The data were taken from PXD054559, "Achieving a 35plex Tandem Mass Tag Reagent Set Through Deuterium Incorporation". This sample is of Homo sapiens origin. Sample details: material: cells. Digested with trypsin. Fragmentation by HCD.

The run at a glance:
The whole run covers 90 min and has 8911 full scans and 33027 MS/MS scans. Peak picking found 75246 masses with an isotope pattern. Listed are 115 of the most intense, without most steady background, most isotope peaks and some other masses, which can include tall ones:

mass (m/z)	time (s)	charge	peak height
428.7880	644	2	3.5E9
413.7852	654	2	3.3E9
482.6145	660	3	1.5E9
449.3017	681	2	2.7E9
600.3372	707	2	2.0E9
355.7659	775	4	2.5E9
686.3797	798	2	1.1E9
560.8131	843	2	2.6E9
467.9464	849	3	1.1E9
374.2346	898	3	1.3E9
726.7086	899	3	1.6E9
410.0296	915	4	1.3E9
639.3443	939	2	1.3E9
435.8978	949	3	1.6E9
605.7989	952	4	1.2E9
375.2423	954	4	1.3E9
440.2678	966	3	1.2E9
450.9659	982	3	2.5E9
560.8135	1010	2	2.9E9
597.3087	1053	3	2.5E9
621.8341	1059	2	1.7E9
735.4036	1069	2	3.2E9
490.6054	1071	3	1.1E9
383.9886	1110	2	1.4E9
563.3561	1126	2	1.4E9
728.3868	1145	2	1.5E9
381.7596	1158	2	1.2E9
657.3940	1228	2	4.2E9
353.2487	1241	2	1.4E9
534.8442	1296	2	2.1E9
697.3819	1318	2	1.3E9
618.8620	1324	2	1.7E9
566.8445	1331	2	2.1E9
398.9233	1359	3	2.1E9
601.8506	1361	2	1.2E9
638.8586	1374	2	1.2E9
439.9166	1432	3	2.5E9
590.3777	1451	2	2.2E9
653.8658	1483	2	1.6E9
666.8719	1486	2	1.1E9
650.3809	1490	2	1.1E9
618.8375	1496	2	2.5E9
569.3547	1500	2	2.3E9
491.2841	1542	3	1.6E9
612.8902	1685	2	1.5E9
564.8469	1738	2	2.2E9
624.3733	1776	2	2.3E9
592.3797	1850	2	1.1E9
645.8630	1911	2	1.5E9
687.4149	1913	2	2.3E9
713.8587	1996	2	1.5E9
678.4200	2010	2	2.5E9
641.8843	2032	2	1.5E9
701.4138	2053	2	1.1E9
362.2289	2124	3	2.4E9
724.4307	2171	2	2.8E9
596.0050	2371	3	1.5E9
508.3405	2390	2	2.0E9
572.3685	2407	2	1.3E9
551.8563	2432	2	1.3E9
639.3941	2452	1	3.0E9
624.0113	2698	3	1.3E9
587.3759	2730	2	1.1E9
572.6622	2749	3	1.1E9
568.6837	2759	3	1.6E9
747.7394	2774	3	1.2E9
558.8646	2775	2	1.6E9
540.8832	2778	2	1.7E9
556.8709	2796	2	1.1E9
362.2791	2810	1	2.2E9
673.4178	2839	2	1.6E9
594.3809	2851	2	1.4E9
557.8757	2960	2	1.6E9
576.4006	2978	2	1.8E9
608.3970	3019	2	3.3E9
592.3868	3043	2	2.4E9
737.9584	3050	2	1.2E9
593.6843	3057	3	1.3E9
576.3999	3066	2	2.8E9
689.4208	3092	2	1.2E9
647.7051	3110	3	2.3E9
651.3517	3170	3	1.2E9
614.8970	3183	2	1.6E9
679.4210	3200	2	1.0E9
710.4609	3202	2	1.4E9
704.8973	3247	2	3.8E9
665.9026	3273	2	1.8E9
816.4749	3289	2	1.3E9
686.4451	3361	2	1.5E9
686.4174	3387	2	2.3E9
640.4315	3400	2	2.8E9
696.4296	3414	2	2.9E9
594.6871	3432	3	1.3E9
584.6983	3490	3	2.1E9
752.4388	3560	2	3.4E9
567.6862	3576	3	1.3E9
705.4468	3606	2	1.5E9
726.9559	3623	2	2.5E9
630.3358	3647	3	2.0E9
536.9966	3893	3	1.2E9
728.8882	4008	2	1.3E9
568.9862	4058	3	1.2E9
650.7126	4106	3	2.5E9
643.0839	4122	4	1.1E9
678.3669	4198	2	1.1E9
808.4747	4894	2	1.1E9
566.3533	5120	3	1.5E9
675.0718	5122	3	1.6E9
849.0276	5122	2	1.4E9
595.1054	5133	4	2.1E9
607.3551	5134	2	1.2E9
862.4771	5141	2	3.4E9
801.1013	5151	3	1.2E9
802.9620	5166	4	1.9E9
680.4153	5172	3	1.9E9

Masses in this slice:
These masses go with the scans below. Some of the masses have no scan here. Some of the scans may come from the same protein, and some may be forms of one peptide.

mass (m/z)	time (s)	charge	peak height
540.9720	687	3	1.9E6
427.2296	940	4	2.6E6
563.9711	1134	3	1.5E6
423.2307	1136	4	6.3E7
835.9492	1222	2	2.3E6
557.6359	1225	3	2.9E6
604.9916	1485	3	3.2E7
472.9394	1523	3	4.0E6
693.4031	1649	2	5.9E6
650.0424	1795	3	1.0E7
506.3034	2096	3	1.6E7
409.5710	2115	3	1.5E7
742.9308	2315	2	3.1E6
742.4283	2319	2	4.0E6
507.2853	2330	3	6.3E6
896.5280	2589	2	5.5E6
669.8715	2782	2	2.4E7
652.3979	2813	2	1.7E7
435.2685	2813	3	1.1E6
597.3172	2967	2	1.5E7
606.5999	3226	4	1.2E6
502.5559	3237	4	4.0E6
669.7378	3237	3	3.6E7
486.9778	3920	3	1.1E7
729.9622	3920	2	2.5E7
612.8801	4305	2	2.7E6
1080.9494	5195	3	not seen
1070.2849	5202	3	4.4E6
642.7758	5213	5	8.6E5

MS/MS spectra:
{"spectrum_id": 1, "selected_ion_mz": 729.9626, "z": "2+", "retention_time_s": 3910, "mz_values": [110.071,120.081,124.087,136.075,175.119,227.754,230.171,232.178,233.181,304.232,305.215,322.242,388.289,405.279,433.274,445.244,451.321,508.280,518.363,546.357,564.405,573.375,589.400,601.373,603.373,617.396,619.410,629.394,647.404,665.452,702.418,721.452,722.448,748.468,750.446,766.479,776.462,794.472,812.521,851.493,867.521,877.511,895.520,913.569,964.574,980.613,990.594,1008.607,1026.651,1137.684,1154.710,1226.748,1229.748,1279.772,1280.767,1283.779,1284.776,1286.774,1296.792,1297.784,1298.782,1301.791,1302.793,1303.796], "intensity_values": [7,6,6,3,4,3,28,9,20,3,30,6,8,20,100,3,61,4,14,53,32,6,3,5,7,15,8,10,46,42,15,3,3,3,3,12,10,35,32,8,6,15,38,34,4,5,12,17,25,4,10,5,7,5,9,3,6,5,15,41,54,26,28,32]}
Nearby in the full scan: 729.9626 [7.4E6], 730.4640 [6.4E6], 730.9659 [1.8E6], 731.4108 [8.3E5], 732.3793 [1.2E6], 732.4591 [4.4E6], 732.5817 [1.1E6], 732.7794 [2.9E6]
Fragment annotation: {"y1 +K(+304.21)": 451.321, "y2 +L": 564.405, "y3 +T": 665.452, "y4 +F": 812.521, "y5 +T": 913.569, "y6 +L": 1026.651, "b1 +(+304.21)-Q": 433.274, "b2 +L": 546.357, "b3 +T": 647.404, "b4 +F": 794.472, "b5 +T": 895.520, "b6 +L": 1008.607, "b3-H2O": 629.394, "b4-H2O": 776.462, "b5-H2O": 877.511, "b6-H2O": 990.594, "a1": 405.279, "a2": 518.363, "a3": 619.410, "a4": 766.479, "a5": 867.521, "a6": 980.613, "prec-NH3++": 721.452, "imm. F": 120.081, "intact tag": 305.215}
Sequence: (+304.21)-QLTFTLK(+304.21) [high, 99%]

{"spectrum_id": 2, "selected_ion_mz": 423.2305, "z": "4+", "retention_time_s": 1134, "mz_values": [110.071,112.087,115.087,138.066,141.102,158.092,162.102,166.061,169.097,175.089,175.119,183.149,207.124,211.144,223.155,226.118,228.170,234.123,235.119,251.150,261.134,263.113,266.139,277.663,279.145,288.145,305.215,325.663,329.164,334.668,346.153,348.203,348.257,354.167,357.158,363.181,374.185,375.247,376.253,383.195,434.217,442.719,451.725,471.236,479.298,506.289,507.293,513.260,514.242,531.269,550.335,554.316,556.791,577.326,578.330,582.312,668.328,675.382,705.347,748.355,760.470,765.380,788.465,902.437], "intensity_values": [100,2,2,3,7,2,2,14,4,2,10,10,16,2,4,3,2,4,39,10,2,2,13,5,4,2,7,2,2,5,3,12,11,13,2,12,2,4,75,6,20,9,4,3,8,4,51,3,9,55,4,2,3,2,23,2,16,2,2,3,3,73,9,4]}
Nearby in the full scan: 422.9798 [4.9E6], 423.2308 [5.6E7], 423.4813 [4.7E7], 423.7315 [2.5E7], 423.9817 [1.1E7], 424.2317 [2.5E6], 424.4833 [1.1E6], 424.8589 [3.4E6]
Fragment annotation: {"y1 +R": 175.119, "y3 +GM": 363.181, "y4 +A": 434.217, "y5 +P": 531.269, "y5++": 266.139, "y6 +H": 668.328, "y6++": 334.668, "y7 +P": 765.380, "y7++": 383.195, "y8 +H": 902.437, "y8++": 451.725, "y10++ +PL": 556.791, "b1 +(+304.21)-A": 376.253, "b2 +M": 507.293, "b3 +A": 578.330, "b4 +P": 675.382, "b5 +L": 788.465, "y1-NH3": 158.092, "y3-NH3": 346.153, "y5-NH3": 514.242, "y7-NH3": 748.355, "a1": 348.257, "a2": 479.298, "a3": 550.335, "a5": 760.470, "int AP-CO": 141.102, "int AP": 169.097, "int PL-CO": 183.149, "int HP-CO": 207.124, "int PL": 211.144, "int LH-CO": 223.155, "int PAG": 226.118, "int HP": 235.119, "int LH": 251.150, "int PLH": 348.203, "int PAGM": 357.158, "int PLHPH": 582.312, "imm. H": 110.071, "imm. R-NH3": 112.087, "intact tag": 305.215}
Sequence: (+304.21)-AMAPLHPHPAGMR [high, 99%]

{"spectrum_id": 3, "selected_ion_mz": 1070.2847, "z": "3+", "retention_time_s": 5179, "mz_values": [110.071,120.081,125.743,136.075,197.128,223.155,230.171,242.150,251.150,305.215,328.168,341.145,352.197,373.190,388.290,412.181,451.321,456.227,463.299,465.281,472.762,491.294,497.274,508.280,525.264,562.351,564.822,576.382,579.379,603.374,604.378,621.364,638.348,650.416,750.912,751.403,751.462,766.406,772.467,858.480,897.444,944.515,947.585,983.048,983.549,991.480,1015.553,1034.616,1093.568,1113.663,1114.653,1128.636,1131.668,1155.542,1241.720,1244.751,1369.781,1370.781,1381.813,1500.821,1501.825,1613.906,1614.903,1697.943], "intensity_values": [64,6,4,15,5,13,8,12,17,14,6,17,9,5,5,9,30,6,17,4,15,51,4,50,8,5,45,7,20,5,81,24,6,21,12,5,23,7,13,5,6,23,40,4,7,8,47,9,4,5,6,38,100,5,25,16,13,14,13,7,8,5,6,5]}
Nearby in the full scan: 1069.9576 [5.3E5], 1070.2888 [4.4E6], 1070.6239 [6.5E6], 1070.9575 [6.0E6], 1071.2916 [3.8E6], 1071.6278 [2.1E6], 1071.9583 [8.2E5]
Fragment annotation: {"y1 +K(+304.21)": 451.321, "y2 +Q": 579.379, "y3 +A": 650.416, "y4 +T": 751.462, "y6 +PV": 947.585, "y7 +S": 1034.616, "y8 +P": 1131.668, "y9 +L": 1244.751, "y10 +H": 1381.813, "b1 +(+304.21)-W": 491.294, "b2 +L": 604.378, "b4 +PA": 772.467, "b6 +GD": 944.515, "b7 +A": 1015.553, "b8 +L": 1128.636, "b9 +L": 1241.720, "b10 +Q": 1369.781, "b11 +M": 1500.821, "b12 +I": 1613.906, "b15++ +TIH": 983.048, "y2-NH3": 562.351, "y8-H2O": 1113.663, "y8-NH3": 1114.653, "a1": 463.299, "a2": 576.382, "int PV": 197.128, "int IH-CO": 223.155, "int LQ": 242.150, "int IH": 251.150, "int PAGD": 341.145, "int TIH": 352.197, "int LQM": 373.190, "int PAGDA": 412.181, "int ITIH": 465.281, "int PVTAQ": 497.274, "int PAGDAL": 525.264, "imm. H": 110.071, "intact tag": 305.215, "b15++ isotope": 983.549, "b10 isotope": 1370.781, "b11 isotope": 1501.825, "b12 isotope": 1614.903}
Sequence: (+304.21)-WLPAGDALLQMITIHLPSPVTAQK(+304.21) [high, 99%]

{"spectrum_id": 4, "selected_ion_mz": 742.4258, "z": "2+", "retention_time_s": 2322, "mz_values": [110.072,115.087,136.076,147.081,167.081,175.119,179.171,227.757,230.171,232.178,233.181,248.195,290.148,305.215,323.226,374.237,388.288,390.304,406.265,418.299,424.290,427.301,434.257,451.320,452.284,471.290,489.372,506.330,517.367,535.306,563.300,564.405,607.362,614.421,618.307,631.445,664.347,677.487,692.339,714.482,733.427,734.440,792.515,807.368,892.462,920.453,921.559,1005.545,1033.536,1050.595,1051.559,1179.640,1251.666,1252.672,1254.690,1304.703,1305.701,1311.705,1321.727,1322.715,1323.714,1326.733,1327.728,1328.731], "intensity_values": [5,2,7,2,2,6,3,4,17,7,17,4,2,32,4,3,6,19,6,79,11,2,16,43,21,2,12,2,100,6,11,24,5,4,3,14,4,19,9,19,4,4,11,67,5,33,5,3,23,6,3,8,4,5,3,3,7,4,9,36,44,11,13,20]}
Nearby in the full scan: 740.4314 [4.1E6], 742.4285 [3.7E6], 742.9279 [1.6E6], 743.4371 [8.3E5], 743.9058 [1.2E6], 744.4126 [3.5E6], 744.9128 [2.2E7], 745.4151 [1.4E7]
Fragment annotation: {"y1 +K(+304.21)": 451.320, "y2 +L": 564.405, "y3 +I": 677.487, "y4 +D": 792.515, "y5 +E": 921.559, "y6 +E": 1050.595, "b1 +(+304.21)-E": 434.257, "b2 +E": 563.300, "b3 +E": 692.339, "b4 +D": 807.368, "b5 +I": 920.453, "b6 +L": 1033.536, "a1": 406.265, "a2": 535.306, "a3": 664.347, "a5": 892.462, "a6": 1005.545, "prec-H2O++": 733.427, "intact tag": 305.215}
Sequence: (+304.21)-EEEDILK(+304.21) [high, 99%]

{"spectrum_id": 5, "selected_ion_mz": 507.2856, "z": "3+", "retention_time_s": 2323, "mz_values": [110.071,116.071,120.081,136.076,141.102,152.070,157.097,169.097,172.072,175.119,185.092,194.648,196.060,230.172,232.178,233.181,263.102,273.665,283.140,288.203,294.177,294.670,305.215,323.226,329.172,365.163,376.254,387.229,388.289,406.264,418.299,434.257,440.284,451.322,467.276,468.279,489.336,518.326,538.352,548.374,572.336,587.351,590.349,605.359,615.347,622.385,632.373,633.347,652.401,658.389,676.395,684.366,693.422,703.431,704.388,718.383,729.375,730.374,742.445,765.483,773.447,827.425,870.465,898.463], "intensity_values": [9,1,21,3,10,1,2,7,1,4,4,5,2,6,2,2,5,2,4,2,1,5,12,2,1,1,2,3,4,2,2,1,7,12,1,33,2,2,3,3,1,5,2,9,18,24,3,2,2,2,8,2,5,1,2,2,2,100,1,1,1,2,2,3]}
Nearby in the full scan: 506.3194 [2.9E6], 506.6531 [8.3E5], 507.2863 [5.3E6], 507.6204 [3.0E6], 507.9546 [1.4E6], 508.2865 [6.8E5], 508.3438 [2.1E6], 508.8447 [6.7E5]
Fragment annotation: {"y1 +K(+304.21)": 451.322, "y3 +NG": 622.385, "y4 +A": 693.422, "b1 +(+304.21)-Y": 468.279, "b2 +F": 615.347, "b3 +D": 730.374, "b4 +P": 827.425, "b5 +A": 898.463, "y3-NH3": 605.359, "y4-NH3": 676.395, "y5-NH3": 773.447, "y5-NH3++": 387.229, "a1": 440.284, "a2": 587.351, "a5": 870.465, "int PA-CO": 141.102, "int PA": 169.097, "int NG": 172.072, "int FD": 263.102, "int PAN": 283.140, "imm. F": 120.081, "imm. Y": 136.076, "intact tag": 305.215}
Sequence: (+304.21)-YFDPANGK(+304.21) [high, 99%]

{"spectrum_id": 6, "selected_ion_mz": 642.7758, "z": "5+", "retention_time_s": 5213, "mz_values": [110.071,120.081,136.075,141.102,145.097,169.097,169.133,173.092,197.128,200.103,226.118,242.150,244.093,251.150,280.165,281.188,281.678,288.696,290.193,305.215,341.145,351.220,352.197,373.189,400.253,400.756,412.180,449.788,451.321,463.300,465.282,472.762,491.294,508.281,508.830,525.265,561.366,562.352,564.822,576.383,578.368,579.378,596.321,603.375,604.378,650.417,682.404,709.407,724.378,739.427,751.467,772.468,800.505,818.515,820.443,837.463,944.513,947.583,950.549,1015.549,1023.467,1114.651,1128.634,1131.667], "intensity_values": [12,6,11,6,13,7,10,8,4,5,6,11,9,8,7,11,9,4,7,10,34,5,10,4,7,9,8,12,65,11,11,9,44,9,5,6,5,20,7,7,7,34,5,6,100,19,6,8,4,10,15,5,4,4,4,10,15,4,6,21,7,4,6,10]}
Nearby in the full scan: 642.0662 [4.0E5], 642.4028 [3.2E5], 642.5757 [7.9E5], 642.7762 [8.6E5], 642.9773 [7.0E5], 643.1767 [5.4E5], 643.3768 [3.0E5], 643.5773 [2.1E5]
Fragment annotation: {"y1 +K(+304.21)": 451.321, "y2 +Q": 579.378, "y2++": 290.193, "y3 +A": 650.417, "y4 +T": 751.467, "y6 +PV": 947.583, "y8 +PS": 1131.667, "b1 +(+304.21)-W": 491.294, "b2 +L": 604.378, "b4 +PA": 772.468, "b6 +GD": 944.513, "b7 +A": 1015.549, "b8 +L": 1128.634, "y2-H2O": 561.366, "y2-NH3": 562.352, "y2-NH3++": 281.678, "y8-NH3": 1114.651, "y10-H2O++": 682.404, "a1": 463.300, "a2": 576.383, "int PA-CO": 141.102, "int TA-CO": 145.097, "int PA": 169.097, "int PV-CO": 169.133, "int TA": 173.092, "int PV": 197.128, "int AQ": 200.103, "int PAG": 226.118, "int LQ": 242.150, "int AGD": 244.093, "int IH": 251.150, "int PAGD": 341.145, "int TIH": 352.197, "int LQM": 373.189, "int PAGDA": 412.180, "int ITIH": 465.282, "int PAGDAL": 525.265, "imm. H": 110.071, "intact tag": 305.215}
Sequence: (+304.21)-WLPAGDALLQMITIHLPSPVTAQK(+304.21) as its M+1 isotope [high, 98%]

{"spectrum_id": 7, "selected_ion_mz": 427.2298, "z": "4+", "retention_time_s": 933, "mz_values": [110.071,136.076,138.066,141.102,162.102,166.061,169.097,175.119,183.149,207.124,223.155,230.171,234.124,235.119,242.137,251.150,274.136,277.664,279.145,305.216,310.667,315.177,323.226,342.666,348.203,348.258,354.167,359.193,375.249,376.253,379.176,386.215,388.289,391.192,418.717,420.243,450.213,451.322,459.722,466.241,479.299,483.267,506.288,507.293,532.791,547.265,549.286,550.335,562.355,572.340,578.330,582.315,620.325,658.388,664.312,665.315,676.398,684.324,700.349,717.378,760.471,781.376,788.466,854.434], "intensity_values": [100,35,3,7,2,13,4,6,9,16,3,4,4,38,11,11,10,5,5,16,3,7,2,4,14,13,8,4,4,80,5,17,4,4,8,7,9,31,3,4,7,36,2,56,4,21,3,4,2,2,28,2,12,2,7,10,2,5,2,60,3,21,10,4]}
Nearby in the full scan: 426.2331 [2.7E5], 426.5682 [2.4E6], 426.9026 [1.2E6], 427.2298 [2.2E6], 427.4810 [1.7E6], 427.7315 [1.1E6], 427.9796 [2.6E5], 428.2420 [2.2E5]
Relative to scan 2, the neutral mass is about 16.00 Da heavier. Shared peaks include scan 2's b1, b2, b3, b5 and y1. Shifted by that mass, divided by the ion's charge: scan 2's y3 to 379.176, y4 to 450.213, y5 to 547.265, y5++ to 274.136, y6 to 684.324.
Fragment annotation: {"y1 +R": 175.119, "y3 +GM(+15.99)": 379.176, "y4 +A": 450.213, "y5 +P": 547.265, "y5++": 274.136, "y6 +H": 684.324, "y6++": 342.666, "y7 +P": 781.376, "y7++": 391.192, "y8++ +H": 459.722, "b1 +(+304.21)-A": 376.253, "b2 +M": 507.293, "b3 +A": 578.330, "b5 +PL": 788.466, "y3-CH4SO": 315.177, "y4-CH4SO": 386.215, "y5-CH4SO": 483.267, "y5-CH4SO++": 242.137, "y6-CH4SO": 620.325, "y6-CH4SO++": 310.667, "y7-CH4SO": 717.378, "y7-CH4SO++": 359.193, "y8-CH4SO": 854.434, "a1": 348.258, "a2": 479.299, "a3": 550.335, "a5": 760.471, "int AP-CO": 141.102, "int AP": 169.097, "int HP-CO": 207.124, "int LH-CO": 223.155, "int HP": 235.119, "int LH": 251.150, "int PLH": 348.203, "int PLHPH": 582.315, "imm. H": 110.071, "intact tag": 305.216}
Sequence: (+304.21)-AMAPLHPHPAGM(+15.99)R [high, 99%]

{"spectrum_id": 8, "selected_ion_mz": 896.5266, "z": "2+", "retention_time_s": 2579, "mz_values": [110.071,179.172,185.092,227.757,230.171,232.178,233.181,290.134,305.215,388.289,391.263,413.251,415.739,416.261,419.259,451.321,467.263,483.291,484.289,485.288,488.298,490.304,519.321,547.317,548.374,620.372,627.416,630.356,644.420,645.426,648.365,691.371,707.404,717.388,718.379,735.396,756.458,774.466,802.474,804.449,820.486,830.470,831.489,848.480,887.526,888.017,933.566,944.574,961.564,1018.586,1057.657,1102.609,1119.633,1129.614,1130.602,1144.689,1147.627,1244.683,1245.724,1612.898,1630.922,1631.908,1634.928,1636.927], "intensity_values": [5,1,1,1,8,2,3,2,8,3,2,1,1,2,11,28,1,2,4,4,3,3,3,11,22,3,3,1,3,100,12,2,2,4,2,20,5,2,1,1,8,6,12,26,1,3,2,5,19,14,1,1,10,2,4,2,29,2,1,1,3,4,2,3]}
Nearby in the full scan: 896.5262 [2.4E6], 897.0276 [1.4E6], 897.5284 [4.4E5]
Fragment annotation: {"y1 +K(+304.21)": 451.321, "y2 +P": 548.374, "y3 +P": 645.426, "y4 +E": 774.466, "y5 +G": 831.489, "y6 +L": 944.574, "y7 +L": 1057.657, "y8 +S": 1144.689, "b1 +(+304.21)-N": 419.259, "b2 +Q": 547.317, "b3 +T": 648.365, "b4 +S": 735.396, "b5 +L": 848.480, "b6 +L": 961.564, "b7 +G": 1018.586, "b8 +E": 1147.627, "b9 +P": 1244.683, "y3-H2O": 627.416, "y4-H2O": 756.458, "b3-H2O": 630.356, "b4-H2O": 717.388, "b5-H2O": 830.470, "b8-H2O": 1129.614, "b8-NH3": 1130.602, "a1": 391.263, "a2": 519.321, "a3": 620.372, "a4": 707.404, "a5": 820.486, "a6": 933.566, "a8": 1119.633, "prec-H2O++": 887.526, "prec-NH3++": 888.017, "intact tag": 305.215}
Sequence: (+304.21)-NQTSLLGEPPK(+304.21) [high, 99%]

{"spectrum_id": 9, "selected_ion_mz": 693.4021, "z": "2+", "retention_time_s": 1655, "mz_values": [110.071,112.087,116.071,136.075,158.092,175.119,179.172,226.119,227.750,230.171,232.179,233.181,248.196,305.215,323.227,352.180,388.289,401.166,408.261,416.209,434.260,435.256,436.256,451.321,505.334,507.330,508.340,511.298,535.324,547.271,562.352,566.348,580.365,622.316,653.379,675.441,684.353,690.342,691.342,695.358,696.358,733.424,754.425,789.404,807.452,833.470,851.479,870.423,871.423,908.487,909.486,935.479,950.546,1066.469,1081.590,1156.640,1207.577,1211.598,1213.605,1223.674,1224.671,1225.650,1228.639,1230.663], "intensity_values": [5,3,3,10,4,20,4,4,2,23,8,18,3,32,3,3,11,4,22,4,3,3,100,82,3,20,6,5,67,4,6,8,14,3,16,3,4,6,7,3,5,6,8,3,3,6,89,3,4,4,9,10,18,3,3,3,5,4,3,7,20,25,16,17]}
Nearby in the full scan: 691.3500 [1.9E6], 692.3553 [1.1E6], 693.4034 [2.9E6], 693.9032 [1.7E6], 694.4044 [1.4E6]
Fragment annotation: {"y1 +K(+304.21)": 451.321, "y2 +D": 566.348, "y3 +S": 653.379, "y4 +T": 754.425, "y5 +P": 851.479, "y6 +V": 950.546, "b1 +(+304.21)-M": 436.256, "b2 +V": 535.324, "b4 +PT": 733.424, "b6 +SD": 935.479, "y5-H2O": 833.470, "a1": 408.261, "a2": 507.330, "int PTSD": 401.166, "intact tag": 305.215}
Sequence: (+304.21)-MVPTSDK(+304.21) [high, 99%]

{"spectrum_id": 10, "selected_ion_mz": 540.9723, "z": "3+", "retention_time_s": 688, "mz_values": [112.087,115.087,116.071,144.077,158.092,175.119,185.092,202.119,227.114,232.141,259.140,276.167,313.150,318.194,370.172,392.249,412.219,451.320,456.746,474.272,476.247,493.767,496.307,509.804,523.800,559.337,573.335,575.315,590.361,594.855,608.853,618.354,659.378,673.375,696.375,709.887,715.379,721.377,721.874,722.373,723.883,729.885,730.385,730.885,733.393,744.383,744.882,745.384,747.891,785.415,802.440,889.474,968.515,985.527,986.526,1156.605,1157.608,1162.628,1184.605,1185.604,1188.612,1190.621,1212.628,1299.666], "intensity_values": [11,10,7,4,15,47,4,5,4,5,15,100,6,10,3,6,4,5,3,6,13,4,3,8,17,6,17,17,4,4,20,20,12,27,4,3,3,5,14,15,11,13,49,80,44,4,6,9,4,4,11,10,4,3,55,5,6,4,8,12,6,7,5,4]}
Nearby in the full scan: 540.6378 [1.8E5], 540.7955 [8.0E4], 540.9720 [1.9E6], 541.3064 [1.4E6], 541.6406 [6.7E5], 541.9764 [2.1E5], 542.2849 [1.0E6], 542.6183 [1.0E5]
Fragment annotation: {"y1 +R": 175.119, "y2 +T": 276.167, "y4 +AE": 476.247, "y5 +V": 575.315, "y7 +QV": 802.440, "y8 +S": 889.474, "y9 +P": 986.526, "y9++": 493.767, "b1 +(+304.21)-S": 392.249, "b3++ +SR": 318.194, "b7++": 523.800, "b8++ +V": 573.335, "b9++ +A": 608.853, "b10++ +E": 673.375, "y1-NH3": 158.092, "y2-NH3": 259.140, "y7-NH3": 785.415, "y9-H2O": 968.515, "y11-NH3": 1212.628, "b3-NH3": 618.354, "b11-NH3++": 715.379, "int PS": 185.092, "int PSQ": 313.150, "int PSQV": 412.219, "imm. R-NH3": 112.087}
Sequence: (+304.21)-SSRPSQVVAETR [high, 99%]

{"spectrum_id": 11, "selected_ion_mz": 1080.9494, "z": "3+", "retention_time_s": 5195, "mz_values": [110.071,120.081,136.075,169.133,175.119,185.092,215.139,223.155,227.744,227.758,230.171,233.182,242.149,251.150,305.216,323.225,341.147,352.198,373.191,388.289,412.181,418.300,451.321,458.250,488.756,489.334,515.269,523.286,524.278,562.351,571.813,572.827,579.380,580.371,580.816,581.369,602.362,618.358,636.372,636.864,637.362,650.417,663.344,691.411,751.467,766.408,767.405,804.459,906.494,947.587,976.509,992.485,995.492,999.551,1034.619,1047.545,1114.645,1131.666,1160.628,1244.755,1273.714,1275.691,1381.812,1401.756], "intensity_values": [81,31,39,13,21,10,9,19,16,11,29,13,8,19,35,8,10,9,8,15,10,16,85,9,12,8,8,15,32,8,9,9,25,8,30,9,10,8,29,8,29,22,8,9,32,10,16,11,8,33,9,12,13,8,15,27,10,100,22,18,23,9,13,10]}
Compared with scan 3, the neutral mass is about 31.99 Da heavier. Recurring here: scan 3's y2, y3, y4, y6, y7, y8, y9 and y10. Shifted by that mass: scan 3's b1 to 523.286, b2 to 636.372, b4 to 804.459, b6 to 976.509, b7 to 1047.545.
Fragment annotation: {"y1 +K(+304.21)": 451.321, "y2 +Q": 579.380, "y3 +A": 650.417, "y4 +T": 751.467, "y6 +PV": 947.587, "y7 +S": 1034.619, "y8 +P": 1131.666, "y9 +L": 1244.755, "y10 +H": 1381.812, "y10++": 691.411, "b1 +(+304.21)-W(+31.99)": 523.286, "b2 +L": 636.372, "b4 +PA": 804.459, "b6 +GD": 976.509, "b7 +A": 1047.545, "b8 +L": 1160.628, "b9 +L": 1273.714, "y2-NH3": 562.351, "y8-NH3": 1114.645, "b2-H2O": 618.358, "int PS": 185.092, "int IT": 215.139, "int IH-CO": 223.155, "int LQ": 242.149, "int IH": 251.150, "int PAGD": 341.147, "int TIH": 352.198, "int LQM": 373.191, "int PAGDA": 412.181, "imm. H": 110.071, "intact tag": 305.216}
Sequence: (+304.21)-W(+31.99)LPAGDALLQMITIHLPSPVTAQK(+304.21) [fairly high, 90%]

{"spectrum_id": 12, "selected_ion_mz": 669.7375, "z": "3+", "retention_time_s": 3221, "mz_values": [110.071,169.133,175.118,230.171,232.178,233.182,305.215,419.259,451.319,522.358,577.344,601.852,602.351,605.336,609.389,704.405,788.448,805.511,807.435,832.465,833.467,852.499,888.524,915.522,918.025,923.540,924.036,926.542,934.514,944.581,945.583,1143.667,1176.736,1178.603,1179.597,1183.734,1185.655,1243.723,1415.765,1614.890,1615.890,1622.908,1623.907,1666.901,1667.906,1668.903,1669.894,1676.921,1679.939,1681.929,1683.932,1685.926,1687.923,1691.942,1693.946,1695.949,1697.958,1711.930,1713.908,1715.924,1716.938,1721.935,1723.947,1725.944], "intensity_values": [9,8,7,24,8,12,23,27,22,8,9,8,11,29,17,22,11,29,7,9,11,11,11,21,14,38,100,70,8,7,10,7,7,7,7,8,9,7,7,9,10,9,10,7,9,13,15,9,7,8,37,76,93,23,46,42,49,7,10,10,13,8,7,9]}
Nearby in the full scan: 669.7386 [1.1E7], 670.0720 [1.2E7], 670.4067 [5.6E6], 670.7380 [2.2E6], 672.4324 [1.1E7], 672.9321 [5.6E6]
Fragment annotation: {"y1 +K(+304.21)": 451.319, "y2 +A": 522.358, "y3 +S": 609.389, "y5 +PV": 805.511, "b1 +(+304.21)-N": 419.259, "b2 +W": 605.336, "b3 +V": 704.405, "b4 +Q": 832.465, "b7++ +TLR": 601.852, "y6-NH3": 944.581, "a2": 577.344, "intact tag": 305.215, "b7++ isotope": 602.351}
Sequence: (+304.21)-NWVQTLRPVSAK(+304.21) [high, 99%]

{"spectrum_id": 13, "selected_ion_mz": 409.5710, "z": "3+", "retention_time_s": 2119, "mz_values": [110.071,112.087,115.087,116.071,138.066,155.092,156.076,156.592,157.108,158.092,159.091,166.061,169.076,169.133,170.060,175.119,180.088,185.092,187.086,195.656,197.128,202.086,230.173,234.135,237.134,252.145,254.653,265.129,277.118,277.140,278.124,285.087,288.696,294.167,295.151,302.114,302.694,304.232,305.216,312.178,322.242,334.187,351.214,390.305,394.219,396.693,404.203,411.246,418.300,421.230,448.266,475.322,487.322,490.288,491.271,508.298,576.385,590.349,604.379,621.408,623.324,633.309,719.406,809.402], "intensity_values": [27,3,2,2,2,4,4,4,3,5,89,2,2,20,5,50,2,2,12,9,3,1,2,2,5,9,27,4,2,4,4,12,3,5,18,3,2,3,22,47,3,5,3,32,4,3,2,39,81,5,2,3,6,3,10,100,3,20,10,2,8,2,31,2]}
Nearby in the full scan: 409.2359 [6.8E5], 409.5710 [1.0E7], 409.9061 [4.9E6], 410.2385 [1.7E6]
Fragment annotation: {"y1 +R": 175.119, "y2 +H": 312.178, "y2++": 156.592, "y3 +V": 411.246, "y4 +P": 508.298, "y4++": 254.653, "y5 +D": 623.324, "y6 +W": 809.402, "b1 +(+304.21)-I": 418.300, "b2 +W": 604.379, "b3 +D": 719.406, "y1-H2O": 157.108, "y1-NH3": 158.092, "y2-H2O": 294.167, "y2-NH3": 295.151, "y3-NH3": 394.219, "y4-H2O": 490.288, "y4-NH3": 491.271, "y6-NH3++": 396.693, "a1": 390.305, "a2": 576.385, "int PV-CO": 169.133, "int PV": 197.128, "int VH": 237.134, "int WD": 302.114, "int PVH": 334.187, "imm. H": 110.071, "imm. R-NH3": 112.087, "imm. W": 159.091, "intact tag": 305.216}
Sequence: (+304.21)-IWDPVHR [high, 99%]

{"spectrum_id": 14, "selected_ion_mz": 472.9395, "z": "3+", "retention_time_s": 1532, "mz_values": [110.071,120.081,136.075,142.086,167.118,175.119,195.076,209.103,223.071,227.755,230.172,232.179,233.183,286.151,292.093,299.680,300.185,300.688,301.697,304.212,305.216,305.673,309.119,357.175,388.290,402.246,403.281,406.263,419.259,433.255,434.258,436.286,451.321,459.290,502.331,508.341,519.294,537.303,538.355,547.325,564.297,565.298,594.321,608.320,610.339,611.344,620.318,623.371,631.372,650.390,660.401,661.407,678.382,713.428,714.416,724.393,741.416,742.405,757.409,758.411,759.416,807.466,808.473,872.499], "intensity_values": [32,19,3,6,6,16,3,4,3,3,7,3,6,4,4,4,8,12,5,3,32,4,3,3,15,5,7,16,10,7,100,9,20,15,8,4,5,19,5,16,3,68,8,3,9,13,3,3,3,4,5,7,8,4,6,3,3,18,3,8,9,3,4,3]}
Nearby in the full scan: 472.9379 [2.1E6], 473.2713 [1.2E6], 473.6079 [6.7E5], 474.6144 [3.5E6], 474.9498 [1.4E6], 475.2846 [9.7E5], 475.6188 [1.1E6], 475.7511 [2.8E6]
Fragment annotation: {"y1 +R": 175.119, "y3 +VQ": 402.246, "y5 +HA": 610.339, "y5++": 305.673, "y6 +F": 757.409, "b1 +(+304.21)-N": 419.259, "b2 +Q": 547.325, "b3 +L": 660.401, "b4 +F": 807.466, "y2-NH3": 286.151, "imm. H": 110.071, "imm. F": 120.081, "intact tag": 305.216}
Sequence: (+304.21)-NQLFHAVQR [high, 98%]

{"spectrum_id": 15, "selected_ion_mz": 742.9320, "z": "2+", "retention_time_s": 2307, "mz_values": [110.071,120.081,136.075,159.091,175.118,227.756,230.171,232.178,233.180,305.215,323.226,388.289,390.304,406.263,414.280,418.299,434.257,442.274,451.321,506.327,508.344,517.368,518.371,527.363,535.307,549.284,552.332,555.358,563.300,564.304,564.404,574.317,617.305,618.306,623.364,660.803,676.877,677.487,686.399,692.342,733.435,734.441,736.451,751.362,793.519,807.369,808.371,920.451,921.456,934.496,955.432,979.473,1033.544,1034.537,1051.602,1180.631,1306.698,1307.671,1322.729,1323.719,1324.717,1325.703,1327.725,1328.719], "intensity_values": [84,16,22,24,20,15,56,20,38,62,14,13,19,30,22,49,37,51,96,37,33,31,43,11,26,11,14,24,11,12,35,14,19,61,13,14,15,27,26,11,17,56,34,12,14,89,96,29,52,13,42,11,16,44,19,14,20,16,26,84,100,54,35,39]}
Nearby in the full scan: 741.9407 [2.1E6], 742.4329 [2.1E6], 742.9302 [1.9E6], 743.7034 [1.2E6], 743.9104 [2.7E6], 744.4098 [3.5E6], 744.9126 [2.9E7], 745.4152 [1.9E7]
Fragment annotation: {"y1 +K(+304.21)": 451.321, "y2 +L": 564.404, "y3 +I": 677.487, "b1 +(+304.21)-E": 434.257, "b2 +E": 563.300, "b3 +E": 692.342, "b4 +D": 807.369, "b5 +I": 920.451, "b6 +L": 1033.544, "a1": 406.263, "a2": 535.307, "intact tag": 305.215, "b2 isotope": 564.304, "b4 isotope": 808.371, "b5 isotope": 921.456}
Sequence: (+304.21)-EEEDILK(+304.21) as its M+1 isotope [high, 99%]

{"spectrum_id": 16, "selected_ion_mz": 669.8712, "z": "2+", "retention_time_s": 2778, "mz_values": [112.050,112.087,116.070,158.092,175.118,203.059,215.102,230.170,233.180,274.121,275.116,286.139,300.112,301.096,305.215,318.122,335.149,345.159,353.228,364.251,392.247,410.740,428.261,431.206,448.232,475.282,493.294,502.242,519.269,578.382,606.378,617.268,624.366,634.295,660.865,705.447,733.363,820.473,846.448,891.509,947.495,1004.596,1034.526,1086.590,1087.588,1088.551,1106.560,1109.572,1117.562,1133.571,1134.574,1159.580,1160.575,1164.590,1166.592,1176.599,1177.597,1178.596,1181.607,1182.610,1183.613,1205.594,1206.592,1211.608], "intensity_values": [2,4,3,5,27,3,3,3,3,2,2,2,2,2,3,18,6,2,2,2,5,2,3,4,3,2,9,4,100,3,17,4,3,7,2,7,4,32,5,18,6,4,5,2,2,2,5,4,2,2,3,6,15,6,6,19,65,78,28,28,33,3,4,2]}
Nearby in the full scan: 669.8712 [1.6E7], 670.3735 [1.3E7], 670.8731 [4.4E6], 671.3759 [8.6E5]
Fragment annotation: {"y1 +R": 175.118, "y2 +C(+57.02)": 335.149, "y3 +L": 448.232, "y4 +A": 519.269, "y5 +D": 634.295, "y6 +V": 733.363, "y7 +L": 846.448, "y8 +T": 947.495, "b1 +(+304.21)-S": 392.247, "b2 +T": 493.294, "b3 +L": 606.378, "b4 +V": 705.447, "b5 +D": 820.473, "b6 +A": 891.509, "b7 +L": 1004.596, "y1-NH3": 158.092, "y2-NH3": 318.122, "y3-NH3": 431.206, "y4-NH3": 502.242, "y5-NH3": 617.268, "b2-H2O": 475.282, "a1": 364.251, "a3": 578.382, "prec-H2O++": 660.865, "int VD": 215.102, "int LC(+57.02)": 274.121, "int VDA": 286.139, "int ALC(+57.02)": 345.159, "imm. R-NH3": 112.087, "intact tag": 305.215}
Sequence: (+304.21)-STLVDALC(+57.02)R [high, 99%]

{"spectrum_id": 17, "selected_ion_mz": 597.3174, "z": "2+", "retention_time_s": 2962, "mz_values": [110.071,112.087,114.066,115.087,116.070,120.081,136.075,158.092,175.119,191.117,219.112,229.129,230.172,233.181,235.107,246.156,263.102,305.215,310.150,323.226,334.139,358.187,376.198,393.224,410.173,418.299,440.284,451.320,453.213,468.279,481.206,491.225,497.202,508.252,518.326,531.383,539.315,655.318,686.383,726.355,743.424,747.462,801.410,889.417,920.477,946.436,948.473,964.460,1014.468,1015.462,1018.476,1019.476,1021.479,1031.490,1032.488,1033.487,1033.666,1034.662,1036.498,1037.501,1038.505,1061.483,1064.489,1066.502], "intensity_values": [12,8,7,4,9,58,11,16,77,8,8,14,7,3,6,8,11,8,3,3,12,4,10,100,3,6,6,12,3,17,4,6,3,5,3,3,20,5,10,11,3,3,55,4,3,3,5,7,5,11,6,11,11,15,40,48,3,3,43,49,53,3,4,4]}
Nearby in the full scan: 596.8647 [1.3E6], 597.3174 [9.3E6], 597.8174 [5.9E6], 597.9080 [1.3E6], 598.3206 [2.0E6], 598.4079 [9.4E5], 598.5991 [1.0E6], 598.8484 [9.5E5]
Fragment annotation: {"y1 +R": 175.119, "y2 +A": 246.156, "y3 +F": 393.224, "y4 +D": 508.252, "y5 +F": 655.318, "y6 +A": 726.355, "b1 +(+304.21)-Y": 468.279, "b2 +A": 539.315, "b3 +F": 686.383, "b4 +D": 801.410, "b5 +F": 948.473, "y1-NH3": 158.092, "y2-NH3": 229.129, "y3-NH3": 376.198, "y4-NH3": 491.225, "a1": 440.284, "a5": 920.477, "int AF-CO": 191.117, "int AF": 219.112, "int FD-CO": 235.107, "int FD": 263.102, "int AFD": 334.139, "int FDF": 410.173, "int AFDF": 481.206, "imm. R-NH3": 112.087, "imm. F": 120.081, "imm. Y": 136.075, "intact tag": 305.215}
Sequence: (+304.21)-YAFDFAR [high, 99%]

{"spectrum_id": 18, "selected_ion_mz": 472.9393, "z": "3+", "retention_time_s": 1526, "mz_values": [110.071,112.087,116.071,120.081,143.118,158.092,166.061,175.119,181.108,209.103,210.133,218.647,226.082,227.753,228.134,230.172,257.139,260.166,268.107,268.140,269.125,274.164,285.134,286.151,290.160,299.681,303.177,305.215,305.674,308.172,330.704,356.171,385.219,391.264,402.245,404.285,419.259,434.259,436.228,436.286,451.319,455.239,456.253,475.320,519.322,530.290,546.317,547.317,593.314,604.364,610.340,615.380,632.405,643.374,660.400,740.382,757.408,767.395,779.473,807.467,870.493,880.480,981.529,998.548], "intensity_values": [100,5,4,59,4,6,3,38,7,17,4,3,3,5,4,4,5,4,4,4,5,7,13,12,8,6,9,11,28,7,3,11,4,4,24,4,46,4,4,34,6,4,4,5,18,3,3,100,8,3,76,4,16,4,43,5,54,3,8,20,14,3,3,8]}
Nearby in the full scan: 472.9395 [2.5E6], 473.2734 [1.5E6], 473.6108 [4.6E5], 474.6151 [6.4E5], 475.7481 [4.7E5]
The same precursor as scan 14 and at about the same time. Shared peaks include scan 14's b2, b3, b4, y1, y3, y5, y5++ and y6.
Fragment annotation: {"y1 +R": 175.119, "y2 +Q": 303.177, "y3 +V": 402.245, "y5 +HA": 610.340, "y5++": 305.674, "y6 +F": 757.408, "y7 +L": 870.493, "y8 +Q": 998.548, "b1 +(+304.21)-N": 419.259, "b2 +Q": 547.317, "b3 +L": 660.400, "b4 +F": 807.467, "y1-NH3": 158.092, "y2-NH3": 286.151, "y3-NH3": 385.219, "y4-NH3": 456.253, "y5-NH3": 593.314, "y6-NH3": 740.382, "y8-NH3": 981.529, "b2-NH3": 530.290, "b3-NH3": 643.374, "a1": 391.264, "a2": 519.322, "a3": 632.405, "a4": 779.473, "int HA-CO": 181.108, "int HA": 209.103, "int VQ": 228.134, "int FH-CO": 257.139, "int FH": 285.134, "int HAV": 308.172, "int FHA": 356.171, "int HAVQ": 436.228, "int FHAV": 455.239, "imm. H": 110.071, "imm. R-NH3": 112.087, "imm. F": 120.081, "intact tag": 305.215}
Sequence: (+304.21)-NQLFHAVQR [high, 99%]

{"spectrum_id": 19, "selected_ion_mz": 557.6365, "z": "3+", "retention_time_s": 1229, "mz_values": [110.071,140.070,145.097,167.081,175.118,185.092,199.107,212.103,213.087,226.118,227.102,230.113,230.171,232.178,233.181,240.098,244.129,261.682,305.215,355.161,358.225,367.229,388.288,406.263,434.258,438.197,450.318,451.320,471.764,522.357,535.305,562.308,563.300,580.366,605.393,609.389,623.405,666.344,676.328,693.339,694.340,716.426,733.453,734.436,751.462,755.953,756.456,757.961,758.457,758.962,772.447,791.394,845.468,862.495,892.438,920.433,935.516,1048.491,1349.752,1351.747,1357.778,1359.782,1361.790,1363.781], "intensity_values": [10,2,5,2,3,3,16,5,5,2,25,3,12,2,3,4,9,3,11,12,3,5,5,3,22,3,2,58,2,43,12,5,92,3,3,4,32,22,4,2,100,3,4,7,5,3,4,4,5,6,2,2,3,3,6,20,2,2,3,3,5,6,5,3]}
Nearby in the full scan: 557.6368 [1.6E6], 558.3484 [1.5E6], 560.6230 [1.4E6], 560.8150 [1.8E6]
Fragment annotation: {"y1 +K(+304.21)": 451.320, "y2 +A": 522.357, "y2++": 261.682, "y3 +T": 623.405, "y4 +Q": 751.462, "b1 +(+304.21)-E": 434.258, "b2 +E": 563.300, "b3 +M": 694.340, "b4 +P": 791.394, "b5 +E": 920.433, "b6 +Q": 1048.491, "y3-H2O": 605.393, "y4-H2O": 733.453, "y4-NH3": 734.436, "y4-H2O++": 367.229, "y5-H2O": 862.495, "b3-H2O": 676.328, "a1": 406.263, "a2": 535.305, "a3": 666.344, "a5": 892.438, "int PE-CO": 199.107, "int QT-H2O": 212.103, "int PE": 227.102, "int QT": 230.113, "int PEQ": 355.161, "intact tag": 305.215}
Sequence: (+304.21)-EEMPEQTAK(+304.21) [high, 99%]

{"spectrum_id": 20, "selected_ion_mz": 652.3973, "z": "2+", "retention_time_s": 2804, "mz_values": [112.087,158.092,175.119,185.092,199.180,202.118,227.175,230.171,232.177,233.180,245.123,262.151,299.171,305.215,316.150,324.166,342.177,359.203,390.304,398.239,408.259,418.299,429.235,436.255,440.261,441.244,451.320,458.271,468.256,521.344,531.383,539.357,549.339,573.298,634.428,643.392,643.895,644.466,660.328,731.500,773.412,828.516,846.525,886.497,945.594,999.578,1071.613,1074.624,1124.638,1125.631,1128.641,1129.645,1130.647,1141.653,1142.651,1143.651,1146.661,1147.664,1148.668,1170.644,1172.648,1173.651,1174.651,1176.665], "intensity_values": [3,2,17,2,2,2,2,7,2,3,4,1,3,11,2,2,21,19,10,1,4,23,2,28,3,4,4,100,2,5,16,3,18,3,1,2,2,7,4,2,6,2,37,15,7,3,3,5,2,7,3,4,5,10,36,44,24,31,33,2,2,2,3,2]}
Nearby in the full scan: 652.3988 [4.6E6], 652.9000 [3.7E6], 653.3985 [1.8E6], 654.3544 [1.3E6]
Fragment annotation: {"y1 +R": 175.119, "y2 +S": 262.151, "y3 +P": 359.203, "y4 +V": 458.271, "y5 +D": 573.298, "y6 +S": 660.328, "y7 +I": 773.412, "y8 +I": 886.497, "b1 +(+304.21)-I": 418.299, "b2 +I": 531.383, "b3 +I": 644.466, "b4 +S": 731.500, "b5 +D": 846.525, "b6 +V": 945.594, "y1-NH3": 158.092, "y2-NH3": 245.123, "y3-NH3": 342.177, "y4-H2O": 440.261, "y4-NH3": 441.244, "b5-H2O": 828.516, "a1": 390.304, "prec-H2O++": 643.392, "int PS": 185.092, "int II-CO": 199.180, "int II": 227.175, "int ISD": 316.150, "int IISD": 429.235, "imm. R-NH3": 112.087, "intact tag": 305.215, "prec-H2O++ isotope": 643.895}
Sequence: (+304.21)-IIISDVPSR [high, 99%]

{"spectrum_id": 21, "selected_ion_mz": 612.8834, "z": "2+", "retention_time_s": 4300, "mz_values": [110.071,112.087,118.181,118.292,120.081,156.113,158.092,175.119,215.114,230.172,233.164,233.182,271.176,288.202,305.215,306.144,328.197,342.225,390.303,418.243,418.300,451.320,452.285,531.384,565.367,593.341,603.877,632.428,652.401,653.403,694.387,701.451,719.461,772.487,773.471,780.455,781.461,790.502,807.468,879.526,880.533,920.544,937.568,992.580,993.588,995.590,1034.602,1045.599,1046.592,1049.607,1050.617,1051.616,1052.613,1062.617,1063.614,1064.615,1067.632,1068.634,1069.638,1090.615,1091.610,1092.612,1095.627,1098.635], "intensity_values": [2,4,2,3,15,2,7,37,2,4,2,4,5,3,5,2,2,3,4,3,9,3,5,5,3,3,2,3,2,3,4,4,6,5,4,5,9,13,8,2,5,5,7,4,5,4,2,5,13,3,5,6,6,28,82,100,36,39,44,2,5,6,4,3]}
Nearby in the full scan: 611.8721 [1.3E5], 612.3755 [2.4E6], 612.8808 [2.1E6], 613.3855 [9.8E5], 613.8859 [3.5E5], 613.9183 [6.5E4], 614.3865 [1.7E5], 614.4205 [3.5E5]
Fragment annotation: {"y1 +R": 175.119, "y2 +I": 288.202, "y5 +SAF": 593.341, "y6 +T": 694.387, "y7 +L": 807.468, "b1 +(+304.21)-L": 418.300, "b2 +L": 531.384, "b3 +T": 632.428, "b4 +S": 719.461, "b5 +A": 790.502, "b6 +F": 937.568, "y1-NH3": 158.092, "y2-NH3": 271.176, "y3-NH3": 418.243, "b4-H2O": 701.451, "b5-H2O": 772.487, "a1": 390.303, "prec-H2O++": 603.877, "int SAF": 306.144, "imm. R-NH3": 112.087, "imm. F": 120.081, "intact tag": 305.215}
Sequence: (+304.21)-LLTSAFIR [high, 99%]

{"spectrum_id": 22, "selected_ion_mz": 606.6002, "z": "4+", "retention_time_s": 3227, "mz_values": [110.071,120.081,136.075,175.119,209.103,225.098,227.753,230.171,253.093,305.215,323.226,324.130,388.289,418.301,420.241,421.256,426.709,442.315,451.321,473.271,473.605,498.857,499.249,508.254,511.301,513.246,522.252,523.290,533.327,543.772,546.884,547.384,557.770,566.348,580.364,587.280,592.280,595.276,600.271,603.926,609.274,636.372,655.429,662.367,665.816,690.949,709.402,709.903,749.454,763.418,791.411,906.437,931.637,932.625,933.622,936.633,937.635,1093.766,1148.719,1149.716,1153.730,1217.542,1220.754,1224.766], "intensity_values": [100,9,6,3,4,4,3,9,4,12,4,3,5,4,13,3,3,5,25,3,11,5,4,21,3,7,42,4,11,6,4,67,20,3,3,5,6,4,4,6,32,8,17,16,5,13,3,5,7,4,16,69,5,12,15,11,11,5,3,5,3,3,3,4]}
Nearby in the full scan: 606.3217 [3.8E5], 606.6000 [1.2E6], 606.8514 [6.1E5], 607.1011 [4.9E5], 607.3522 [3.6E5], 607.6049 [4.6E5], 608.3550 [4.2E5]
Fragment annotation: {"y1 +K(+304.21)": 451.321, "y2++ +K(+304.21)": 442.315, "y3++ +I": 498.857, "y4 +P": 1093.766, "y4++": 547.384, "y5++ +I": 603.926, "y6++ +C": 655.429, "y7++ +A": 690.949, "b1 +(+304.21)-D": 420.241, "b2 +L": 533.327, "b3 +E": 662.367, "b4 +E": 791.411, "b5 +D": 906.437, "b6++ +H": 522.252, "b7++ +A": 557.770, "b8 +C": 1217.542, "b8++": 609.274, "b9++ +I": 665.816, "b6-H2O++": 513.246, "b8-H2O++": 600.271, "a4": 763.418, "int HA": 209.103, "int DH-CO": 225.098, "int DH": 253.093, "int DHA": 324.130, "imm. H": 110.071, "intact tag": 305.215}
Sequence: (+304.21)-DLEEDHACIPIK(+304.21)K(+304.21) [high, 99%]

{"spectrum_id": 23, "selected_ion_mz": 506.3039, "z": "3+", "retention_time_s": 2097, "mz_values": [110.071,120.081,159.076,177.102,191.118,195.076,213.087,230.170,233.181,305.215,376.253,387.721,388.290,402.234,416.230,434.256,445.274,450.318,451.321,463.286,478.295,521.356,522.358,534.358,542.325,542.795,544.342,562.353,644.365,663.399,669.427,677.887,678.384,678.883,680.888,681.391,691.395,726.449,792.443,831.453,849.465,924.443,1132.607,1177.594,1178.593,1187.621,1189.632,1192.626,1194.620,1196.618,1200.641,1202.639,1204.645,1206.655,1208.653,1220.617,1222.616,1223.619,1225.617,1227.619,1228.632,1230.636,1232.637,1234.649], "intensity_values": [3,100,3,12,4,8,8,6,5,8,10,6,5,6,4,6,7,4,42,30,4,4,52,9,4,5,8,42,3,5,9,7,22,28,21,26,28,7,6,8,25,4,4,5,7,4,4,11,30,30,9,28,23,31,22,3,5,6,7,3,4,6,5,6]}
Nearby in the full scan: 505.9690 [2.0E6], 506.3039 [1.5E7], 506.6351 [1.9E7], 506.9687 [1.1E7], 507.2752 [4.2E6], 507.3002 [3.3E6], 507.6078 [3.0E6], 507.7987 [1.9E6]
Fragment annotation: no ion series assigned
Sequence: no reliable match

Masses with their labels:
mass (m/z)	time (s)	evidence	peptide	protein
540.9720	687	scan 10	(+304.21)-SSRPSQVVAETR	EEF2
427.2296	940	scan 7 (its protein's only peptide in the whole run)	(+304.21)-AMAPLHPHPAGM(+15.99)R	POLDIP3 (rests on one peptide)
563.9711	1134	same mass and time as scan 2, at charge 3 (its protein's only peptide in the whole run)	(+304.21)-AMAPLHPHPAGMR	POLDIP3 (rests on one peptide)
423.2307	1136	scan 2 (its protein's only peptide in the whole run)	(+304.21)-AMAPLHPHPAGMR	POLDIP3 (rests on one peptide)
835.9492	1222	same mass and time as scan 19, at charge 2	(+304.21)-EEMPEQTAK(+304.21)	IFT81
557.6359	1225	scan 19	(+304.21)-EEMPEQTAK(+304.21)	IFT81
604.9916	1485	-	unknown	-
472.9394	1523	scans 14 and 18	(+304.21)-NQLFHAVQR	IFT81
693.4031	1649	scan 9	(+304.21)-MVPTSDK(+304.21)	EEF2
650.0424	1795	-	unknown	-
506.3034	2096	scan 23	unknown	-
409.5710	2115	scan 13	(+304.21)-IWDPVHR	TPP2
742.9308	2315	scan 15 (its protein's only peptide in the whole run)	(+304.21)-EEEDILK(+304.21) as its M+1 isotope	TRIM5 (rests on one peptide)
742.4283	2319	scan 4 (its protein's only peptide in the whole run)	(+304.21)-EEEDILK(+304.21)	TRIM5 (rests on one peptide)
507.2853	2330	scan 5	(+304.21)-YFDPANGK(+304.21)	EEF2
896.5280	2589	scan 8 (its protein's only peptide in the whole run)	(+304.21)-NQTSLLGEPPK(+304.21)	RAVER2 (or a close relative) (rests on one peptide)
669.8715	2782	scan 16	(+304.21)-STLVDALC(+57.02)R	TPP2
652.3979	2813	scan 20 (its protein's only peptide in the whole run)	(+304.21)-IIISDVPSR	BBX (rests on one peptide)
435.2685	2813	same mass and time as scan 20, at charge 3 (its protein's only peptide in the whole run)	(+304.21)-IIISDVPSR	BBX (rests on one peptide)
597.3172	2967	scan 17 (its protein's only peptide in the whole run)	(+304.21)-YAFDFAR	DCUN1D4 (or a close relative) (rests on one peptide)
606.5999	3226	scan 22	(+304.21)-DLEEDHACIPIK(+304.21)K(+304.21)	EEF2
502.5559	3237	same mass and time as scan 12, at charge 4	(+304.21)-NWVQTLRPVSAK(+304.21)	TPP2
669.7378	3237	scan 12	(+304.21)-NWVQTLRPVSAK(+304.21)	TPP2
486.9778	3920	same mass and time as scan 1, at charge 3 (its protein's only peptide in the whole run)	(+304.21)-QLTFTLK(+304.21)	NOL10 (rests on one peptide)
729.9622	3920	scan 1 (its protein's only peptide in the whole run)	(+304.21)-QLTFTLK(+304.21)	NOL10 (rests on one peptide)
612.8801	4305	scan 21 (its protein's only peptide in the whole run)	(+304.21)-LLTSAFIR	OTUB2 (rests on one peptide)
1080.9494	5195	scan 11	(+304.21)-W(+31.99)LPAGDALLQMITIHLPSPVTAQK(+304.21)	EEF2
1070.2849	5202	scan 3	(+304.21)-WLPAGDALLQMITIHLPSPVTAQK(+304.21)	EEF2
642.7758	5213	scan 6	(+304.21)-WLPAGDALLQMITIHLPSPVTAQK(+304.21) as its M+1 isotope	EEF2

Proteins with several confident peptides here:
- Scans 3, 5, 6, 9, 10, 11 and 22: 5 peptides of Elongation factor 2 (EEF2, P13639). These scans cover residues 265-272, 343-366, 401-407, 560-572 and 828-839 of its 858 residues.
- Scans 12, 13 and 16: 3 peptides of Tripeptidyl-peptidase 2 (TPP2, P29144). These scans cover residues 137-143, 792-803 and 1118-1126 of its 1249 residues.
- Scans 14, 18 and 19: 2 peptides of Intraflagellar transport protein 81 homolog (IFT81, Q8WYA0). These scans cover residues 55-63 and 231-239 of its 676 residues.